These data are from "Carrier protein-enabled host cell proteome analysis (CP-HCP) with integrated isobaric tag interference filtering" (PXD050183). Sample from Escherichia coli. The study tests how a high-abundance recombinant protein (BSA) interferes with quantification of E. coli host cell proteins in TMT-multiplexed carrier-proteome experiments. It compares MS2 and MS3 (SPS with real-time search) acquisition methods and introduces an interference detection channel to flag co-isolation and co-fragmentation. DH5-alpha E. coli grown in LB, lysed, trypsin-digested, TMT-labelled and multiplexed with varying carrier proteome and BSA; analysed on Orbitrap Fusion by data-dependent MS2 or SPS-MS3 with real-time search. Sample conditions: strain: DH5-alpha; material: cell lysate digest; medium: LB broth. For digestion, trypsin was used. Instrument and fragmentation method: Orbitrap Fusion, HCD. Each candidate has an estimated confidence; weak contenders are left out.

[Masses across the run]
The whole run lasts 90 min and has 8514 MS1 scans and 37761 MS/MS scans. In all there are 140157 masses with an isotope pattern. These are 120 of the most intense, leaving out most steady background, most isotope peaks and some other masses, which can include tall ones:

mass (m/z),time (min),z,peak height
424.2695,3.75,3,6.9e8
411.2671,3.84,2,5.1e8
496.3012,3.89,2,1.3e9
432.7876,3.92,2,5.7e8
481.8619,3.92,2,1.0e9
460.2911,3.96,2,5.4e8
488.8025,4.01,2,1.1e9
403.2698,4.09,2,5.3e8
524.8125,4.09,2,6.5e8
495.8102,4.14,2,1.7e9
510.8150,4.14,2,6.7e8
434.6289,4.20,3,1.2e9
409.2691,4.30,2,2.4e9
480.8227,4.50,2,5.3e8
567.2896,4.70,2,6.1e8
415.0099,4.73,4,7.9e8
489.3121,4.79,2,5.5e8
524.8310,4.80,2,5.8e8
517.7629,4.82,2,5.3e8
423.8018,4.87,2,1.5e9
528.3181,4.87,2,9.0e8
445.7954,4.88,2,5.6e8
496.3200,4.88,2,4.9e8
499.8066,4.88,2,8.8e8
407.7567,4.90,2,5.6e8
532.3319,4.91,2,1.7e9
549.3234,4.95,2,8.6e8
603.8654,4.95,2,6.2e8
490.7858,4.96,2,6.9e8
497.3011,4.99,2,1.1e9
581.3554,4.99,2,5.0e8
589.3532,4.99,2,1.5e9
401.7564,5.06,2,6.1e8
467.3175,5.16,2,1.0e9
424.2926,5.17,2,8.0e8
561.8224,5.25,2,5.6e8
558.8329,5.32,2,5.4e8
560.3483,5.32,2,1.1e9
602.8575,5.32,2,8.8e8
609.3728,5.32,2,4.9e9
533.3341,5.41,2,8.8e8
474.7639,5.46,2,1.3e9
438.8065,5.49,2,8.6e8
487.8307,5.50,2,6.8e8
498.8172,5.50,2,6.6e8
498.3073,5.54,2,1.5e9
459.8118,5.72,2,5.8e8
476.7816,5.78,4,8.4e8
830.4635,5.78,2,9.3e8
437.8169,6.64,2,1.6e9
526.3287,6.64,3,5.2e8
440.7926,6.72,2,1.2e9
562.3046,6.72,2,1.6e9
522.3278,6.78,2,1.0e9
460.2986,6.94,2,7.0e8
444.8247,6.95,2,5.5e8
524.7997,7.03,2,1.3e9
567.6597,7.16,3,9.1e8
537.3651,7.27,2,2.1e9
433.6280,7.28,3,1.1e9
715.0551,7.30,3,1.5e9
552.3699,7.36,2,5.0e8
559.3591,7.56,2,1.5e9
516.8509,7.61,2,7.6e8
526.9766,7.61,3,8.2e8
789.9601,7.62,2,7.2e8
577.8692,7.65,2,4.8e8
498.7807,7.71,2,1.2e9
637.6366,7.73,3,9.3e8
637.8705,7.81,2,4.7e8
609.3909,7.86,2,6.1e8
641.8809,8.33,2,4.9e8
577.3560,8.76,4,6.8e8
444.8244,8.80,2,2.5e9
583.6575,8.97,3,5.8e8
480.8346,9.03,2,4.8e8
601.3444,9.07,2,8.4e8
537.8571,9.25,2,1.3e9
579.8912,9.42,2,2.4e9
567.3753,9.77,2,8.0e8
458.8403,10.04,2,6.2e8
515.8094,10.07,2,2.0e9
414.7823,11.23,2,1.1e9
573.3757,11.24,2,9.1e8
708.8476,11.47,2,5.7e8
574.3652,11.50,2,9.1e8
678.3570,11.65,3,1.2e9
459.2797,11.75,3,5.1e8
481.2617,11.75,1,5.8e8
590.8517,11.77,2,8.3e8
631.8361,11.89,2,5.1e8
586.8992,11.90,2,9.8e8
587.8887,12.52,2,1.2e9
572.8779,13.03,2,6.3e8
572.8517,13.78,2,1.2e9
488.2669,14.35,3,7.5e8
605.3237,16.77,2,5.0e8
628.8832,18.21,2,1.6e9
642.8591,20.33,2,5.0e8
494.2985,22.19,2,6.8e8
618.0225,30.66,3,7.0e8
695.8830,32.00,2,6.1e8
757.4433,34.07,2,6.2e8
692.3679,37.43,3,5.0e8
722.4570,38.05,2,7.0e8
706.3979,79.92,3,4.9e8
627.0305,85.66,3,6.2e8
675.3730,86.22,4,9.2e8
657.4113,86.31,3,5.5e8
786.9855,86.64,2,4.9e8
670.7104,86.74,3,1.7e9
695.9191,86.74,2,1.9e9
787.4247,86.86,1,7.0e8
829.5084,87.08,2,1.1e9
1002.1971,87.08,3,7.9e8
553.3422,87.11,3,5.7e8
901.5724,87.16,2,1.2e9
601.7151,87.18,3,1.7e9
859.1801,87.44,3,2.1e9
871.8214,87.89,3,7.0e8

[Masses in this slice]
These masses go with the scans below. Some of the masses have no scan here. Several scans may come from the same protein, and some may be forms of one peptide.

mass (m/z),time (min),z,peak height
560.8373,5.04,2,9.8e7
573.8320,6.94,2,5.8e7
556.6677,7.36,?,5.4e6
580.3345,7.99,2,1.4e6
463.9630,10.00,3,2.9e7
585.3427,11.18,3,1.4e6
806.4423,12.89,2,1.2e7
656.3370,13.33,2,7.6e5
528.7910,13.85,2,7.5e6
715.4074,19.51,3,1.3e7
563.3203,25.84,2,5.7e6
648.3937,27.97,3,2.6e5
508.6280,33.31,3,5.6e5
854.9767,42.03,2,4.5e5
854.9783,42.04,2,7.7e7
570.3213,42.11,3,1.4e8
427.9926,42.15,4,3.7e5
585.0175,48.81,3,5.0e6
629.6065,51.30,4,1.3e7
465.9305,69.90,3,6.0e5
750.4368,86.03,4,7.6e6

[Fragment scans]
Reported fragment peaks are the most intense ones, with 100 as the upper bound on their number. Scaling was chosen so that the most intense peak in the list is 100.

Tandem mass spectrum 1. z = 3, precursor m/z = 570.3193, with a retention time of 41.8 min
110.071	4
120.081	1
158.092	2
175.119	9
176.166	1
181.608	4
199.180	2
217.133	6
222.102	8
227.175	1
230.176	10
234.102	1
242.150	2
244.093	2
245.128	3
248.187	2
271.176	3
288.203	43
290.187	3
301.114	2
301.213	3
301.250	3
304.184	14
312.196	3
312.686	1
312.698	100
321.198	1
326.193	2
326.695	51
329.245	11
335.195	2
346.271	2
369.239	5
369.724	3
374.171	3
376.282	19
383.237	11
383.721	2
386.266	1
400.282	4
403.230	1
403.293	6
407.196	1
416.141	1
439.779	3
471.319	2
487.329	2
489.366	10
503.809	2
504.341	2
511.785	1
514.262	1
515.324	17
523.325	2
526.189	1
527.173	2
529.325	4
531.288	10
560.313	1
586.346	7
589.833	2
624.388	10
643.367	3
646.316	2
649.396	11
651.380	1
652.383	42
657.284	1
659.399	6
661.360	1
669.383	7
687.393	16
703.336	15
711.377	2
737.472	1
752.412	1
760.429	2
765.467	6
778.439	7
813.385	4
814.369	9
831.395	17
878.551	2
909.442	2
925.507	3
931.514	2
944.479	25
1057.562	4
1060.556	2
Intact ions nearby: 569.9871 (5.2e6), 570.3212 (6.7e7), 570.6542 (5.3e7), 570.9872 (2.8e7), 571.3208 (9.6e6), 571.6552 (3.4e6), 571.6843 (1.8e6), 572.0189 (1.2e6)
Interpreted peaks: 175.12 -> y(1)+; 288.20 -> y(2)+; 403.23 -> y(3)+; 531.29 -> y(4)+; 646.32 -> y(5)+; 703.34 -> y(6)+; 831.40 -> y(7)+; 944.48 -> y(8)+; 1057.56 -> y(9)+; 329.25 -> b(1)+; 515.32 -> b(2)+; 652.38 -> b(3)+; 326.70 -> b(3)++; 765.47 -> b(4)+; 383.24 -> b(4)++; 878.55 -> b(5)+; 439.78 -> b(5)++; 503.81 -> b(6)++; 589.83 -> b(8)++; 711.38 -> b(10)++; 158.09 -> y(1)-NH3+; 271.18 -> y(2)-NH3+; 514.26 -> y(4)-NH3+; 813.39 -> y(7)-H2O+; 814.37 -> y(7)-NH3+; 407.20 -> y(7)-H2O++; 301.25 -> a(1)+; 487.33 -> a(2)+; 624.39 -> a(3)+; 737.47 -> a(4)+; 199.18 -> internal-IL-CO; 227.18 -> internal-IL; 242.15 -> internal-LQ; 244.09 -> internal-DQ; 301.11 -> internal-QGD; 416.14 -> internal-GDQD; 110.07 -> imm(H)
Possible peptides:
* [TMT6plex]-VWHILQGDQDLR [very strong]

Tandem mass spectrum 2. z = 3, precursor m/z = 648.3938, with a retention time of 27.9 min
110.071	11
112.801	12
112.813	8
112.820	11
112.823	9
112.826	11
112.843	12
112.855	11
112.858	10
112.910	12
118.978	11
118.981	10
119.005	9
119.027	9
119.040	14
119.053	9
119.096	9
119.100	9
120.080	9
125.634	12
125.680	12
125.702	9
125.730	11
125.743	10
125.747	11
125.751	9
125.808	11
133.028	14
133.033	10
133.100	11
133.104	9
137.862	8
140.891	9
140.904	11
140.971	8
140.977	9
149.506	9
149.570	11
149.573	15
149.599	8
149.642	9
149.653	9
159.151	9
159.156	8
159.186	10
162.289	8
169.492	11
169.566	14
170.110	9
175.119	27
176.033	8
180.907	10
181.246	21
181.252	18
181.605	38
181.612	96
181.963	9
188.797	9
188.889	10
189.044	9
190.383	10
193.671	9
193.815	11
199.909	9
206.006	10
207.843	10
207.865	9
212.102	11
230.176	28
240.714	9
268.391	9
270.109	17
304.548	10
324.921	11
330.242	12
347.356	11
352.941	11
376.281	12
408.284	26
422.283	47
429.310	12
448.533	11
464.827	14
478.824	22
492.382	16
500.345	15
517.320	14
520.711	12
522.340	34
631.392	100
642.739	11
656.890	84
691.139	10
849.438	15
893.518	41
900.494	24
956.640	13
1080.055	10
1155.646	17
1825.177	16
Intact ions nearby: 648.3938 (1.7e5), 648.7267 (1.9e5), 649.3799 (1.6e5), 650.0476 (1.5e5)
Interpreted peaks: 175.12 -> y(1)+; 631.39 -> y(5)+; 900.49 -> y(8)+; 422.28 -> b(4)++; 956.64 -> b(5)+; 478.82 -> b(5)++; 522.34 -> b(6)++; 656.89 -> b(9)++; 517.32 -> y(4)-NH3+; 270.11 -> internal-PGD; 120.08 -> imm(F)
Possible peptides:
* [TMT6plex]-K[TMT6plex]AGQLSPGDPVLFR [strong]

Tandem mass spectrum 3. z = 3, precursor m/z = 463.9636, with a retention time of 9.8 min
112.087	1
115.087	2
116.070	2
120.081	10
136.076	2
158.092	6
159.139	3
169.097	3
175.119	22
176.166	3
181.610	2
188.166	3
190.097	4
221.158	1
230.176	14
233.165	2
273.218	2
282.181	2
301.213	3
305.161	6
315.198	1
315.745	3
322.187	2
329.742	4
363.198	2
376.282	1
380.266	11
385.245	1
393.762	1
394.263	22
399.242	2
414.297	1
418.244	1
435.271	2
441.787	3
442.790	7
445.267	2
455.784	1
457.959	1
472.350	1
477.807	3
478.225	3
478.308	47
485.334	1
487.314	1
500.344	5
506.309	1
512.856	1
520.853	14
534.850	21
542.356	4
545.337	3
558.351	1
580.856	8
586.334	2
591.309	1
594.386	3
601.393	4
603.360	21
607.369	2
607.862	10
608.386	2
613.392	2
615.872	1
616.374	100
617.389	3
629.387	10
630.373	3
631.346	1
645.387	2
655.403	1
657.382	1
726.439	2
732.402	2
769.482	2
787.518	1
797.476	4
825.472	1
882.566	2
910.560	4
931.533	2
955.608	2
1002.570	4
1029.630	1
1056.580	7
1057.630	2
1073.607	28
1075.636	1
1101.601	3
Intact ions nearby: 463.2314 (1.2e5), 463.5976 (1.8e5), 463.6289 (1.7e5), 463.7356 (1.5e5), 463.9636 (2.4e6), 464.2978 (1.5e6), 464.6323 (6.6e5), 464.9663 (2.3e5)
Interpreted peaks: 175.12 -> y(1)+; 322.19 -> y(2)+; 435.27 -> y(3)+; 506.31 -> y(4)+; 603.36 -> y(5)+; 732.40 -> y(6)+; 545.34 -> y(7)++; 301.21 -> b(1)+; 329.74 -> b(2)++; 787.52 -> b(3)+; 394.26 -> b(3)++; 442.79 -> b(4)++; 955.61 -> b(5)+; 478.31 -> b(5)++; 534.85 -> b(6)++; 608.39 -> b(7)++; 158.09 -> y(1)-NH3+; 305.16 -> y(2)-NH3+; 418.24 -> y(3)-NH3+; 586.33 -> y(5)-NH3+; 769.48 -> b(3)-H2O+; 385.25 -> b(3)-H2O++; 273.22 -> a(1)+; 457.96 -> parent-H2O+++; 655.40 -> internal-K[TMT6plex]EPA; 112.09 -> imm(R-NH3); 120.08 -> imm(F)
Possible peptides:
* [TMT6plex]-AK[TMT6plex]EPALFR [very strong]

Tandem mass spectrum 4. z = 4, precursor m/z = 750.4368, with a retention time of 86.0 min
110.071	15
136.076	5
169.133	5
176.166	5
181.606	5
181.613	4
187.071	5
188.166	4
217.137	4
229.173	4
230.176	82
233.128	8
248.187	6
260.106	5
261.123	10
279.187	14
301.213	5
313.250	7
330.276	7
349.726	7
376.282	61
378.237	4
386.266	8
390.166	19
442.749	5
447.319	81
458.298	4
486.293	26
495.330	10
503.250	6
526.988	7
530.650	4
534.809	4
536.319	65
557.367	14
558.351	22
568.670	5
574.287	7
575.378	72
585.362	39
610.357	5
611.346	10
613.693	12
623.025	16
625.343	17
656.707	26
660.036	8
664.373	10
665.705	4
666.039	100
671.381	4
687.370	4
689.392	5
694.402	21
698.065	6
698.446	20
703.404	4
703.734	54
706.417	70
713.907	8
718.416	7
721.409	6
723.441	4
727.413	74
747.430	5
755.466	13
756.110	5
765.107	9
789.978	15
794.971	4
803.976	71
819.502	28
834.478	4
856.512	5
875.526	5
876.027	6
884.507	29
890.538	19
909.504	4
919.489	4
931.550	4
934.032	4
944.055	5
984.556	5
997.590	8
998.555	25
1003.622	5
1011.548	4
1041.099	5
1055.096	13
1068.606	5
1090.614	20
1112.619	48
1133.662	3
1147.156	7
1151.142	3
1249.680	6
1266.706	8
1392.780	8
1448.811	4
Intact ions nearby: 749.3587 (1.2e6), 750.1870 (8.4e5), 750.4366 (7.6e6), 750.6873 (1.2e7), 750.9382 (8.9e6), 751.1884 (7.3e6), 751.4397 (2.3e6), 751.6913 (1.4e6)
Interpreted peaks: 376.28 -> y(1)+; 447.32 -> y(2)+; 575.38 -> y(3)+; 706.42 -> y(4)+; 819.50 -> y(5)+; 890.54 -> y(6)+; 1003.62 -> y(7)+; 1392.78 -> y(10)+; 875.53 -> y(11)++; 944.06 -> y(12)++; 1151.14 -> y(16)++; 486.29 -> b(3)+; 585.36 -> b(4)+; 698.45 -> b(5)+; 755.47 -> b(6)+; 884.51 -> b(7)+; 997.59 -> b(8)+; 1112.62 -> b(9)+; 1249.68 -> b(10)+; 625.34 -> b(10)++; 803.98 -> b(11)++; 536.32 -> b(11)+++; 568.67 -> b(12)+++; 934.03 -> b(13)++; 623.03 -> b(13)+++; 998.56 -> b(14)++; 666.04 -> b(14)+++; 1055.10 -> b(15)++; 703.73 -> b(15)+++; 1090.61 -> b(16)++; 727.41 -> b(16)+++; 1147.16 -> b(17)++; 765.11 -> b(17)+++; 557.37 -> y(3)-H2O+; 558.35 -> y(3)-NH3+; 689.39 -> y(4)-NH3+; 794.97 -> b(11)-H2O++; 458.30 -> a(3)+; 856.51 -> a(7)+; 187.07 -> internal-GE; 233.13 -> internal-PY-CO; 260.11 -> internal-MQ; 261.12 -> internal-PY; 390.17 -> internal-PYE; 495.33 -> internal-HK[TMT6plex]; 503.25 -> internal-PYEI; 574.29 -> internal-PYEIA; 610.36 -> internal-DHK[TMT6plex]; 723.44 -> internal-LDHK[TMT6plex]; 747.43 -> internal-K[TMT6plex]PYE; 110.07 -> imm(H); 136.08 -> imm(Y); 876.03 -> y(11)++ isotope
Possible peptides:
* [TMT6plex]-AGQVLGELDHK[TMT6plex]PYEIALMQAK[TMT6plex] [very strong]

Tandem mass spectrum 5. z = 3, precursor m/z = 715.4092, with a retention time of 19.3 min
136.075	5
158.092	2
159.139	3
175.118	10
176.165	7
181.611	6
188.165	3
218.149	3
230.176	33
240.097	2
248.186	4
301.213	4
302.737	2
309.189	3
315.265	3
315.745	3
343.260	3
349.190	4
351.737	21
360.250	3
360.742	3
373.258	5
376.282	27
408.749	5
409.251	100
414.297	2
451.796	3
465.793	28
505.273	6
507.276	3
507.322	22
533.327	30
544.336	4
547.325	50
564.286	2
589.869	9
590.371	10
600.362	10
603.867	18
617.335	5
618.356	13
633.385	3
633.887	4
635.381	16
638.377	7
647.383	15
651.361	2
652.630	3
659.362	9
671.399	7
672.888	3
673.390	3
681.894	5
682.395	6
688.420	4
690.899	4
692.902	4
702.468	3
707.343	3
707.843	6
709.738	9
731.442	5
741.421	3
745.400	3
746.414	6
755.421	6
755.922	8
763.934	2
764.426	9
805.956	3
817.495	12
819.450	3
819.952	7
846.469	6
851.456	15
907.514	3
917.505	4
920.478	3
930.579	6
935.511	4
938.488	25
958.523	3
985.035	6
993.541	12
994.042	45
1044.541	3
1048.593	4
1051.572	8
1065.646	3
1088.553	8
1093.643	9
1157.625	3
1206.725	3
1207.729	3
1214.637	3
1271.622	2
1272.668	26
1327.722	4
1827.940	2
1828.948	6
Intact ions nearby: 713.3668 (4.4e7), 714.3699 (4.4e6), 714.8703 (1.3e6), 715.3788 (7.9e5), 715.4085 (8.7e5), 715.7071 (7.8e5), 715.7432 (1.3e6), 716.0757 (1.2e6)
Interpreted peaks: 376.28 -> y(1)+; 507.32 -> y(2)+; 635.38 -> y(3)+; 764.43 -> y(4)+; 851.46 -> y(5)+; 938.49 -> y(6)+; 1051.57 -> y(7)+; 1214.64 -> y(8)+; 1327.72 -> y(9)+; 702.47 -> b(2)+; 351.74 -> b(2)++; 817.50 -> b(3)+; 409.25 -> b(3)++; 930.58 -> b(4)+; 465.79 -> b(4)++; 1093.64 -> b(5)+; 547.33 -> b(5)++; 1206.73 -> b(6)+; 603.87 -> b(6)++; 647.38 -> b(7)++; 690.90 -> b(8)++; 755.42 -> b(9)++; 819.45 -> b(10)++; 618.36 -> y(3)-NH3+; 746.41 -> y(4)-H2O+; 920.48 -> y(6)-H2O+; 638.38 -> b(7)-H2O++; 681.89 -> b(8)-H2O++; 682.40 -> b(8)-NH3++; 1065.65 -> a(5)+; 709.74 -> parent-NH3+++; 505.27 -> internal-DLYL; 136.08 -> imm(Y); 755.92 -> b(9)++ isotope; 1207.73 -> b(6)+ isotope
Possible peptides:
* [TMT6plex]-K[TMT6plex]DDLYLSSEQMK[TMT6plex] [very strong]

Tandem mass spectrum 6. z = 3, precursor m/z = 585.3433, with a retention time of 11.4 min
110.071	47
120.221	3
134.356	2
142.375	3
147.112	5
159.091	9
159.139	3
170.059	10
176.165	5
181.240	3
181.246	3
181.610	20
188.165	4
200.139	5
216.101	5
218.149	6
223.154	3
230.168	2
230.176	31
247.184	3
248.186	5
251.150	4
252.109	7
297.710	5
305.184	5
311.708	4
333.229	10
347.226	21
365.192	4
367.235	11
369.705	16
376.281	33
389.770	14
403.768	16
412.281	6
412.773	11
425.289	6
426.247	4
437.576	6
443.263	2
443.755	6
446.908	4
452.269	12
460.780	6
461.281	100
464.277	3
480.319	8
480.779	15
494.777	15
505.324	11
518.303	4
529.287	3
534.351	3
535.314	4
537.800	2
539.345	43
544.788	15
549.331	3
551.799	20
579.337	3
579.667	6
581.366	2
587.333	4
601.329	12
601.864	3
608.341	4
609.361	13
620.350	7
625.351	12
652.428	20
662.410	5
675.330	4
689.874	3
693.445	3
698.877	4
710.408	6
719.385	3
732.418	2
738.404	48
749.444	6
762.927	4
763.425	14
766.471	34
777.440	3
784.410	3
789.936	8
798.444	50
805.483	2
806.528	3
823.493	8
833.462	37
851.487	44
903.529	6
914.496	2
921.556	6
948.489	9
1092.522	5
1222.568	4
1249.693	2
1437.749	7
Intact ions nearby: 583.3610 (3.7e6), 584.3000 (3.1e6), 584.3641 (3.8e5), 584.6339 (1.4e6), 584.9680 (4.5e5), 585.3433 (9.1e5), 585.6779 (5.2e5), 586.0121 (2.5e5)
Interpreted peaks: 376.28 -> y(1)+; 539.35 -> y(2)+; 652.43 -> y(3)+; 766.47 -> y(4)+; 903.53 -> y(5)+; 452.27 -> y(5)++; 367.24 -> b(1)+; 480.32 -> b(2)+; 609.36 -> b(3)+; 305.18 -> b(3)++; 738.40 -> b(4)+; 369.71 -> b(4)++; 851.49 -> b(5)+; 426.25 -> b(5)++; 494.78 -> b(6)++; 551.80 -> b(7)++; 608.34 -> b(8)++; 689.87 -> b(9)++; 749.44 -> y(4)-NH3+; 443.76 -> y(5)-NH3++; 581.37 -> a(3)+; 710.41 -> a(4)+; 823.49 -> a(5)+; 579.34 -> parent-H2O+++; 579.67 -> parent-NH3+++; 251.15 -> internal-LH; 252.11 -> internal-HN; 365.19 -> internal-LHN; 110.07 -> imm(H)
Possible peptides:
* [TMT6plex]-HLEELHNLYK[TMT6plex] [very strong]

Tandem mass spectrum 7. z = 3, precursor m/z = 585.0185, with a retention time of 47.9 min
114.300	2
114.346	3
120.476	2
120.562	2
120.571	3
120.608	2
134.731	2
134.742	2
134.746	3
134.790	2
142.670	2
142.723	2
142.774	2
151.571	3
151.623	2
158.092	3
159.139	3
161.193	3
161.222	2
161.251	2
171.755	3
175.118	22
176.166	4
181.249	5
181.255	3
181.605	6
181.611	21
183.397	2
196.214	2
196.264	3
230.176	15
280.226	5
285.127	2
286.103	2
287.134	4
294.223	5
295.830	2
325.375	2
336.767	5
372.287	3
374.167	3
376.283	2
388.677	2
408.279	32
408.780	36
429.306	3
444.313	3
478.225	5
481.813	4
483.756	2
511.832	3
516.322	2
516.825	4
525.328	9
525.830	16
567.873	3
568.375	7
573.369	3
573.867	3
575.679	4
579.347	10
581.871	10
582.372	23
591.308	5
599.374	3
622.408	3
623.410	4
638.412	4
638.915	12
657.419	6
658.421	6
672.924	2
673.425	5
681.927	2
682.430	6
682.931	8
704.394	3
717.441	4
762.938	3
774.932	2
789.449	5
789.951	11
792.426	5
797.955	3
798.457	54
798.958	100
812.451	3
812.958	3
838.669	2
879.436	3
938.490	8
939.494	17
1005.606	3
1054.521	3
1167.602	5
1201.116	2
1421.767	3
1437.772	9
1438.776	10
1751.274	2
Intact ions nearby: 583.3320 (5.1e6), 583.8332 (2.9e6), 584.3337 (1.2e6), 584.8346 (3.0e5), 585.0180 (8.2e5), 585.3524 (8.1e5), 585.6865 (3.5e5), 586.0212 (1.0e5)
Interpreted peaks: 175.12 -> y(1)+; 478.23 -> y(4)+; 591.31 -> y(5)+; 704.39 -> y(6)+; 938.49 -> y(8)+; 294.22 -> b(1)++; 408.28 -> b(3)++; 481.81 -> b(4)++; 525.33 -> b(5)++; 581.87 -> b(6)++; 638.41 -> b(7)++; 681.93 -> b(8)++; 789.95 -> b(10)++; 158.09 -> y(1)-NH3+; 287.13 -> y(2)-NH3+; 374.17 -> y(3)-NH3+; 516.32 -> b(5)-H2O++; 672.92 -> b(8)-H2O++; 579.35 -> parent-NH3+++
Possible peptides:
* [TMT6plex]-K[TMT6plex]IDFSLISSER [very strong]

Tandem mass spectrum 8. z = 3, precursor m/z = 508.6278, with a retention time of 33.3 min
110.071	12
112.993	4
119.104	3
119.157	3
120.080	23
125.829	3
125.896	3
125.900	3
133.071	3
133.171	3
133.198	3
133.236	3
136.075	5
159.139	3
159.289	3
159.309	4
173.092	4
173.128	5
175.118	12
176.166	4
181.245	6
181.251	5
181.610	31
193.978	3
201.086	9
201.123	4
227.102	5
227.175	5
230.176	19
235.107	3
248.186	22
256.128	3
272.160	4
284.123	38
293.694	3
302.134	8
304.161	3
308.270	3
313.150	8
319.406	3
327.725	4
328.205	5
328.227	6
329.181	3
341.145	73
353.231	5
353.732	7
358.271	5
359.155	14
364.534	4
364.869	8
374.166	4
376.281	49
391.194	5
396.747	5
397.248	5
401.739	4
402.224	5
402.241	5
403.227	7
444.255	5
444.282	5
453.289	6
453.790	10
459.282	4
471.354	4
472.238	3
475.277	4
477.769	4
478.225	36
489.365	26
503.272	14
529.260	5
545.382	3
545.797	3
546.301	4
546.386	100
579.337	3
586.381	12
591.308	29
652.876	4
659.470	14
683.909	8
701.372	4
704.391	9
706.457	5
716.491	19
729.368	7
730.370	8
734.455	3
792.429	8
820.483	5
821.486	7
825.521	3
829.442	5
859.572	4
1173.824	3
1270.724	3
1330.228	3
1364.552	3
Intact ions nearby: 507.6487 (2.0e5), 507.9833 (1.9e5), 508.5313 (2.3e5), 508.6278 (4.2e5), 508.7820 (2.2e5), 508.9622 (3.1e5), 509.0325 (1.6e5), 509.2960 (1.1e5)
Relative to scan 7, this peptide measures about 229.17 Da lighter. Shared peaks include that scan's y(1)+, y(4)+, y(5)+ and y(6)+. Moved by the same mass, divided by the ion's charge: that scan's b(3)++ to 293.69.
Interpreted peaks: 175.12 -> y(1)+; 304.16 -> y(2)+; 391.19 -> y(3)+; 478.23 -> y(4)+; 591.31 -> y(5)+; 704.39 -> y(6)+; 471.35 -> b(2)+; 586.38 -> b(3)+; 293.69 -> b(3)++; 820.48 -> b(5)+; 374.17 -> y(3)-NH3+; 227.18 -> b(2)-H2O++; 401.74 -> b(5)-H2O++; 402.22 -> b(5)-NH3++; 120.08 -> imm(F)
Possible peptides:
* K[TMT6plex]IDFSLISSER [strong]

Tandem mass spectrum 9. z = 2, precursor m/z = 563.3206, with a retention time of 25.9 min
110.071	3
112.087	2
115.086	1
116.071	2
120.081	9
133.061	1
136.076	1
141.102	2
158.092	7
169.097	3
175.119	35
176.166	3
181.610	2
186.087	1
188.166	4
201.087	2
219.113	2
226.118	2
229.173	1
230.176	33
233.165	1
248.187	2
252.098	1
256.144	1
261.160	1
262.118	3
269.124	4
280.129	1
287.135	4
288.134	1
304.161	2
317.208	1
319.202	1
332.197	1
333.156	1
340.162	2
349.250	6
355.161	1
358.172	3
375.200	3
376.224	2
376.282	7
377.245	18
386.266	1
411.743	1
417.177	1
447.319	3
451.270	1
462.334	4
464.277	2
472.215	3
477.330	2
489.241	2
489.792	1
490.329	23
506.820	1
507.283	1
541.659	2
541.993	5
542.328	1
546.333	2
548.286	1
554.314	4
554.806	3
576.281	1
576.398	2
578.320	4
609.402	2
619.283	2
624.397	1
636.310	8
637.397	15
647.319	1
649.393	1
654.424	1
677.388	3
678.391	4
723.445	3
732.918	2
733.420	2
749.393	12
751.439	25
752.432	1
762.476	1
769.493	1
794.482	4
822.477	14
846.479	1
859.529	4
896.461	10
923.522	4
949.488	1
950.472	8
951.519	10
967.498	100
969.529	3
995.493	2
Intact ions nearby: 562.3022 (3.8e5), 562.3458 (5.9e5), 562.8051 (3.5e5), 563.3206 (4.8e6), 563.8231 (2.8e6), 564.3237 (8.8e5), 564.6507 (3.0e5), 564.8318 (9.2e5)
Interpreted peaks: 175.12 -> y(1)+; 304.16 -> y(2)+; 375.20 -> y(3)+; 489.24 -> y(4)+; 636.31 -> y(5)+; 749.39 -> y(6)+; 377.25 -> b(1)+; 490.33 -> b(2)+; 637.40 -> b(3)+; 751.44 -> b(4)+; 822.48 -> b(5)+; 951.52 -> b(6)+; 158.09 -> y(1)-NH3+; 287.14 -> y(2)-NH3+; 358.17 -> y(3)-NH3+; 472.22 -> y(4)-NH3+; 619.28 -> y(5)-NH3+; 733.42 -> b(4)-H2O+; 349.25 -> a(1)+; 462.33 -> a(2)+; 609.40 -> a(3)+; 723.45 -> a(4)+; 794.48 -> a(5)+; 923.52 -> a(6)+; 554.31 -> parent-H2O++; 554.81 -> parent-NH3++; 186.09 -> internal-NA; 201.09 -> internal-AE; 233.17 -> internal-IF-CO; 261.16 -> internal-IF; 262.12 -> internal-FN; 333.16 -> internal-FNA; 112.09 -> imm(R-NH3); 120.08 -> imm(F)
Possible peptides:
* [TMT6plex]-FIFNAER [very strong]

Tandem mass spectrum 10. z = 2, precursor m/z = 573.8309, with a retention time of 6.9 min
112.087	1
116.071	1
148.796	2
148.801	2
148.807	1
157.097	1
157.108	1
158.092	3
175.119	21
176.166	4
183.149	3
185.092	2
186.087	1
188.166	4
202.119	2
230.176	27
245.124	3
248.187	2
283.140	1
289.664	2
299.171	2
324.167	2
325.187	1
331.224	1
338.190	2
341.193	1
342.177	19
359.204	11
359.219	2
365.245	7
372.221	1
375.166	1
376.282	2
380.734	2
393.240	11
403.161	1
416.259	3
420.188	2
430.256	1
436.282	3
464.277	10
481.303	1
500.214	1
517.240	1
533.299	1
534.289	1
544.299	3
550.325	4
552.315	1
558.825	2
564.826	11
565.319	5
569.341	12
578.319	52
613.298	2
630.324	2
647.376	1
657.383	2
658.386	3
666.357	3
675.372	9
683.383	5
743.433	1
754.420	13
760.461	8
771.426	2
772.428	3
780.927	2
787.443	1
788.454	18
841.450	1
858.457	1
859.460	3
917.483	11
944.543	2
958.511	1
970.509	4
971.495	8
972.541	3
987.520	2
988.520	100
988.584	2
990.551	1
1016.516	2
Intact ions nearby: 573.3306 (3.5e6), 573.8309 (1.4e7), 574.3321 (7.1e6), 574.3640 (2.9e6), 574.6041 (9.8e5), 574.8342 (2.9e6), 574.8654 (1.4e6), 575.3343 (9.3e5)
Interpreted peaks: 175.12 -> y(1)+; 359.20 -> y(3)+; 569.34 -> y(5)+; 683.38 -> y(6)+; 754.42 -> y(7)+; 393.24 -> b(1)+; 464.28 -> b(2)+; 578.32 -> b(3)+; 675.37 -> b(4)+; 788.45 -> b(5)+; 972.54 -> b(7)+; 157.11 -> y(1)-H2O+; 158.09 -> y(1)-NH3+; 245.12 -> y(2)-NH3+; 341.19 -> y(3)-H2O+; 342.18 -> y(3)-NH3+; 552.32 -> y(5)-NH3+; 666.36 -> y(6)-NH3+; 771.43 -> b(5)-NH3+; 365.25 -> a(1)+; 436.28 -> a(2)+; 550.33 -> a(3)+; 647.38 -> a(4)+; 760.46 -> a(5)+; 944.54 -> a(7)+; 564.83 -> parent-H2O++; 565.32 -> parent-NH3++; 157.10 -> internal-PS-CO; 185.09 -> internal-PS; 186.09 -> internal-AN; 283.14 -> internal-ANP; 325.19 -> internal-NPI; 112.09 -> imm(R-NH3)
Possible peptides:
* [TMT6plex]-YANPIPSR [very strong]

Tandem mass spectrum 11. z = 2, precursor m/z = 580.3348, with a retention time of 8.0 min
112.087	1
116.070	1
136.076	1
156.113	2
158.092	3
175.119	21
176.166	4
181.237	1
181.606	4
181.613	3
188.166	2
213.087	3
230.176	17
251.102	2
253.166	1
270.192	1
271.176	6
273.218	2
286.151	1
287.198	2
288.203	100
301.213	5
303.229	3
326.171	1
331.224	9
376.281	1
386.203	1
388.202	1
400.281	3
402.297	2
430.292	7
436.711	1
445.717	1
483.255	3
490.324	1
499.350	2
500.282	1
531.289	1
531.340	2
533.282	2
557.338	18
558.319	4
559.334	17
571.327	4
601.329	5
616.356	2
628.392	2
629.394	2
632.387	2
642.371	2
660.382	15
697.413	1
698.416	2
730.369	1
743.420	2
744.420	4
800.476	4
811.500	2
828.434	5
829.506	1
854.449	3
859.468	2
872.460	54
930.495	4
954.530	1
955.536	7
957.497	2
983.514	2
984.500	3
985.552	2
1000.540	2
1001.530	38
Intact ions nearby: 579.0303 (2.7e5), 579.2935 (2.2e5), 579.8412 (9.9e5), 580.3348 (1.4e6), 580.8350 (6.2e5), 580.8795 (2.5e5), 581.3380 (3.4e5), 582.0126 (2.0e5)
Interpreted peaks: 175.12 -> y(1)+; 288.20 -> y(2)+; 500.28 -> y(4)+; 601.33 -> y(5)+; 730.37 -> y(6)+; 331.22 -> b(1)+; 430.29 -> b(2)+; 559.33 -> b(3)+; 660.38 -> b(4)+; 872.46 -> b(6)+; 985.55 -> b(7)+; 158.09 -> y(1)-NH3+; 270.19 -> y(2)-H2O+; 271.18 -> y(2)-NH3+; 386.20 -> y(3)-NH3+; 483.26 -> y(4)-NH3+; 642.37 -> b(4)-H2O+; 854.45 -> b(6)-H2O+; 303.23 -> a(1)+; 402.30 -> a(2)+; 531.34 -> a(3)+; 632.39 -> a(4)+; 571.33 -> parent-H2O++; 213.09 -> internal-PD; 326.17 -> internal-PDL; 112.09 -> imm(R-NH3)
Possible peptides:
* [TMT6plex]-TVETPDLR [very strong]

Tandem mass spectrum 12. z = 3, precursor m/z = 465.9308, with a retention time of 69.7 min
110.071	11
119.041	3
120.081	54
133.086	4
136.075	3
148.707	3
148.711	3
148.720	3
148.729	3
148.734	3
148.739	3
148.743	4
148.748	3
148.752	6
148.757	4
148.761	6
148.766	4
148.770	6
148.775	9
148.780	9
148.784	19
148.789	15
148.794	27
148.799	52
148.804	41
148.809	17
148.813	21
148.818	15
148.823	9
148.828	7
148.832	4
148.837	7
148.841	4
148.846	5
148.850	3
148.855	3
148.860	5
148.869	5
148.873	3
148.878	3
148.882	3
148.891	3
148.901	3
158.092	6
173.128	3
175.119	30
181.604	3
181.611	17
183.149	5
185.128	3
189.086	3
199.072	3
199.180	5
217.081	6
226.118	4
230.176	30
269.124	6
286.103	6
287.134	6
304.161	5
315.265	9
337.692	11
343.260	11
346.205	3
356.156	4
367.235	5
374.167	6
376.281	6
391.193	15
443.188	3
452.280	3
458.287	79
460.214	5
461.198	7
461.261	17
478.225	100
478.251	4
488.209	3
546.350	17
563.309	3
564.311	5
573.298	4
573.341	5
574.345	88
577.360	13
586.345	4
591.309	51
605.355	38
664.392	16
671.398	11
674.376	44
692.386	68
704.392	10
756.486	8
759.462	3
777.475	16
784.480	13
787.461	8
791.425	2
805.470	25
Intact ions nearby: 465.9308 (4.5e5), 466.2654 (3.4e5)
Compared with scan 8, this peptide measures about 128.09 Da lighter. Shared peaks include scan 8's y(1)+, y(2)+, y(3)+, y(4)+, y(5)+ and y(6)+. Moved by the same mass: that scan's b(5)+ to 692.39 (b(4)+ here).
Interpreted peaks: 175.12 -> y(1)+; 304.16 -> y(2)+; 391.19 -> y(3)+; 478.23 -> y(4)+; 591.31 -> y(5)+; 704.39 -> y(6)+; 791.43 -> y(7)+; 605.36 -> b(3)+; 692.39 -> b(4)+; 805.47 -> b(5)+; 158.09 -> y(1)-NH3+; 287.13 -> y(2)-NH3+; 374.17 -> y(3)-NH3+; 460.21 -> y(4)-H2O+; 461.20 -> y(4)-NH3+; 573.30 -> y(5)-H2O+; 674.38 -> b(4)-H2O+; 787.46 -> b(5)-H2O+; 577.36 -> a(3)+; 777.48 -> a(5)+; 189.09 -> internal-SE-CO; 199.07 -> internal-SE-H2O; 217.08 -> internal-SE; 120.08 -> imm(F)
Possible peptides:
* [TMT6plex]-IDFSLISSER [very strong]

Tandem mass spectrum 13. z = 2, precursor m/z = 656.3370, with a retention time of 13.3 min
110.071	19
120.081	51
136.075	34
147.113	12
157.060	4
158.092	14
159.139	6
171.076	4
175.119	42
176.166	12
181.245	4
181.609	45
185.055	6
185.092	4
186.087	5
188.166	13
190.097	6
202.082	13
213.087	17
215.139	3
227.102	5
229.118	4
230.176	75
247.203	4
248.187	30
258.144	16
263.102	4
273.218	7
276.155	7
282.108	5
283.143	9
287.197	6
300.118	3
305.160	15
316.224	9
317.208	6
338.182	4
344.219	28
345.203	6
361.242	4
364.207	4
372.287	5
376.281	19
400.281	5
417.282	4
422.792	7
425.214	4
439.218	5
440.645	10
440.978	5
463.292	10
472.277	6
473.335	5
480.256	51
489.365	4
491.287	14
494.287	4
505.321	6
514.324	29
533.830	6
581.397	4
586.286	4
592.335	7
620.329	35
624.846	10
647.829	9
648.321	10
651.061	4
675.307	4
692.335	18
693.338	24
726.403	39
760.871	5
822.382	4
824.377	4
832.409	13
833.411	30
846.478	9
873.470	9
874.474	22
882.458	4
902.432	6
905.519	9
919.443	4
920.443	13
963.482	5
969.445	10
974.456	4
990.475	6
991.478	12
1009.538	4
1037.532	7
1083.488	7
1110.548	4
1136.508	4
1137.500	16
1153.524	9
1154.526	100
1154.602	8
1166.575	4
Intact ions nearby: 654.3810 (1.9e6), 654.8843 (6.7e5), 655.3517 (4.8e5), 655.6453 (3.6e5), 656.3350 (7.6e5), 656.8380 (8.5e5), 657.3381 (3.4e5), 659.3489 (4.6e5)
Interpreted peaks: 175.12 -> y(1)+; 480.26 -> y(4)+; 692.34 -> y(6)+; 344.22 -> b(1)+; 491.29 -> b(2)+; 620.33 -> b(3)+; 832.41 -> b(5)+; 919.44 -> b(6)+; 990.48 -> b(7)+; 158.09 -> y(1)-NH3+; 305.16 -> y(2)-NH3+; 675.31 -> y(6)-NH3+; 902.43 -> b(6)-NH3+; 316.22 -> a(1)+; 463.29 -> a(2)+; 592.34 -> a(3)+; 647.83 -> parent-NH3++; 282.11 -> internal-PDS-H2O; 300.12 -> internal-PDS; 120.08 -> imm(F)
Possible peptides:
* [TMT6plex]-NFEPDSAFR [very strong]

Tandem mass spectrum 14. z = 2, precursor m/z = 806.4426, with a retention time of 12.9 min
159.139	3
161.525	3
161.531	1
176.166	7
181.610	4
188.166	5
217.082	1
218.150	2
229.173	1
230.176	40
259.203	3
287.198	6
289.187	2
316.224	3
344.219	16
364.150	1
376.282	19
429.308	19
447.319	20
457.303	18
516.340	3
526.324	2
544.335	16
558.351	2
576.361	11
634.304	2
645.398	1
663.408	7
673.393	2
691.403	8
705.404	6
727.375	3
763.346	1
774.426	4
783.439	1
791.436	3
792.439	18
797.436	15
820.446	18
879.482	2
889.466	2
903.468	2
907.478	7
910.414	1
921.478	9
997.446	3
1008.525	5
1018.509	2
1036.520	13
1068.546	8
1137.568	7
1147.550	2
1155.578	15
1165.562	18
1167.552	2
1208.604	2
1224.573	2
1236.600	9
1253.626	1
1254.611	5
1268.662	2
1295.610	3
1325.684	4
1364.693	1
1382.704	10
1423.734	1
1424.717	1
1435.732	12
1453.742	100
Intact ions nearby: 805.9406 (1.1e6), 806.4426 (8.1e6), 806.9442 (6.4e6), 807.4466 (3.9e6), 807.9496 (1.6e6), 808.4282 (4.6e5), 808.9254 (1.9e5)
Interpreted peaks: 376.28 -> y(1)+; 447.32 -> y(2)+; 576.36 -> y(3)+; 705.40 -> y(4)+; 792.44 -> y(5)+; 921.48 -> y(6)+; 1068.55 -> y(7)+; 1155.58 -> y(8)+; 1268.66 -> y(9)+; 1325.68 -> y(10)+; 287.20 -> b(1)+; 344.22 -> b(2)+; 457.30 -> b(3)+; 544.34 -> b(4)+; 691.40 -> b(5)+; 820.45 -> b(6)+; 907.48 -> b(7)+; 1036.52 -> b(8)+; 1165.56 -> b(9)+; 1236.60 -> b(10)+; 558.35 -> y(3)-H2O+; 774.43 -> y(5)-H2O+; 903.47 -> y(6)-H2O+; 1137.57 -> y(8)-H2O+; 526.32 -> b(4)-H2O+; 673.39 -> b(5)-H2O+; 889.47 -> b(7)-H2O+; 1018.51 -> b(8)-H2O+; 1147.55 -> b(9)-H2O+; 259.20 -> a(1)+; 316.22 -> a(2)+; 429.31 -> a(3)+; 516.34 -> a(4)+; 663.41 -> a(5)+; 879.48 -> a(7)+; 1008.53 -> a(8)+; 1208.60 -> a(10)+; 797.44 -> parent-H2O++; 217.08 -> internal-ES; 364.15 -> internal-SFE
Possible peptides:
* [TMT6plex]-GGISFESEEAK[TMT6plex] [very strong]

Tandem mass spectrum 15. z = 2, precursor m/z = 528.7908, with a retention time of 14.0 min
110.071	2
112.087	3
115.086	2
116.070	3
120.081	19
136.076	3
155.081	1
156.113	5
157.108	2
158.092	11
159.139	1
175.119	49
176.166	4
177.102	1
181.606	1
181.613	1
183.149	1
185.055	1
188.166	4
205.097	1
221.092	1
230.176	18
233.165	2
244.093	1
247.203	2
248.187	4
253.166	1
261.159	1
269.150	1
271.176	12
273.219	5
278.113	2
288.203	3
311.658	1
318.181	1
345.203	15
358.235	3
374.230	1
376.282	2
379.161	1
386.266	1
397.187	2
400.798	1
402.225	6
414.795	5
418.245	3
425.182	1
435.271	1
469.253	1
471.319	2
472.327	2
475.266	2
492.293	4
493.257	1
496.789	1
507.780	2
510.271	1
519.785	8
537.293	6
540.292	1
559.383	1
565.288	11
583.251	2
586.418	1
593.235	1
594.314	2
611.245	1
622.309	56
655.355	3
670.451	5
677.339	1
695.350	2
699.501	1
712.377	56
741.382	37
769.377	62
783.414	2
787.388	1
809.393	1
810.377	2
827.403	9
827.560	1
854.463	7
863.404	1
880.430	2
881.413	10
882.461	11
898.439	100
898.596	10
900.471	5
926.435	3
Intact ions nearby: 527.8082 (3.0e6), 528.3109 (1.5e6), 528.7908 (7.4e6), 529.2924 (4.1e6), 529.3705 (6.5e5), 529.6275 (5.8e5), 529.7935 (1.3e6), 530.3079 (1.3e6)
Interpreted peaks: 175.12 -> y(1)+; 288.20 -> y(2)+; 435.27 -> y(3)+; 492.29 -> y(4)+; 655.36 -> y(5)+; 712.38 -> y(6)+; 345.20 -> b(1)+; 402.23 -> b(2)+; 565.29 -> b(3)+; 622.31 -> b(4)+; 769.38 -> b(5)+; 882.46 -> b(6)+; 157.11 -> y(1)-H2O+; 158.09 -> y(1)-NH3+; 271.18 -> y(2)-NH3+; 418.25 -> y(3)-NH3+; 475.27 -> y(4)-NH3+; 695.35 -> y(6)-NH3+; 374.23 -> a(2)+; 537.29 -> a(3)+; 594.31 -> a(4)+; 741.38 -> a(5)+; 854.46 -> a(6)+; 519.79 -> parent-H2O++; 177.10 -> internal-GF-CO; 205.10 -> internal-GF; 221.09 -> internal-GY; 233.17 -> internal-FL-CO; 261.16 -> internal-FL; 278.11 -> internal-GYG; 318.18 -> internal-GFL; 425.18 -> internal-GYGF; 112.09 -> imm(R-NH3); 120.08 -> imm(F); 136.08 -> imm(Y)
Possible peptides:
* [TMT6plex]-DGYGFLR [very strong]

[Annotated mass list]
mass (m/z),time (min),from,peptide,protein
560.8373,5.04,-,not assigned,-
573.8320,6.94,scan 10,[TMT6plex]-YANPIPSR,rnr
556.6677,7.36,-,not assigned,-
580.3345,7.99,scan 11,[TMT6plex]-TVETPDLR,ybhG
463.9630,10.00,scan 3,[TMT6plex]-AK[TMT6plex]EPALFR,rnr
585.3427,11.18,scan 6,[TMT6plex]-HLEELHNLYK[TMT6plex],rnr
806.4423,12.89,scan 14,[TMT6plex]-GGISFESEEAK[TMT6plex],rnr
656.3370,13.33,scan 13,[TMT6plex]-NFEPDSAFR,rnr
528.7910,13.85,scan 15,[TMT6plex]-DGYGFLR,rnr
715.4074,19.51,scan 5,[TMT6plex]-K[TMT6plex]DDLYLSSEQMK[TMT6plex],rnr
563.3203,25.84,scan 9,[TMT6plex]-FIFNAER,rnr
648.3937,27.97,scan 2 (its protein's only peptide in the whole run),[TMT6plex]-K[TMT6plex]AGQLSPGDPVLFR,pqiB (rests on one peptide)
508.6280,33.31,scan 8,K[TMT6plex]IDFSLISSER,rnr
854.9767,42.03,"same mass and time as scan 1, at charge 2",[TMT6plex]-VWHILQGDQDLR,rnr
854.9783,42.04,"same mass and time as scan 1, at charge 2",[TMT6plex]-VWHILQGDQDLR,rnr
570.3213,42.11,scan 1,[TMT6plex]-VWHILQGDQDLR,rnr
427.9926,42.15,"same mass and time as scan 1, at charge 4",[TMT6plex]-VWHILQGDQDLR,rnr
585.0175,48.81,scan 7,[TMT6plex]-K[TMT6plex]IDFSLISSER,rnr
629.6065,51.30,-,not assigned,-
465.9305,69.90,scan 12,[TMT6plex]-IDFSLISSER,rnr
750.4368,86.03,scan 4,[TMT6plex]-AGQVLGELDHK[TMT6plex]PYEIALMQAK[TMT6plex],ybhG

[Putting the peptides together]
- Scans 1, 3, 5, 6, 7, 8, 9, 10, 12, 13, 14 and 15: 11 peptides of Ribonuclease R (rnr, P21499). These scans cover residues 14-21, 94-100, 105-116, 386-397, 406-415, 425-442, 477-484, 719-729 and 762-770 of its 813 residues.
- Scans 4 and 11: 2 peptides of UPF0194 membrane protein YbhG (ybhG, Q8X7Y9). These scans cover residues 68-88 and 290-297 of its 332 residues.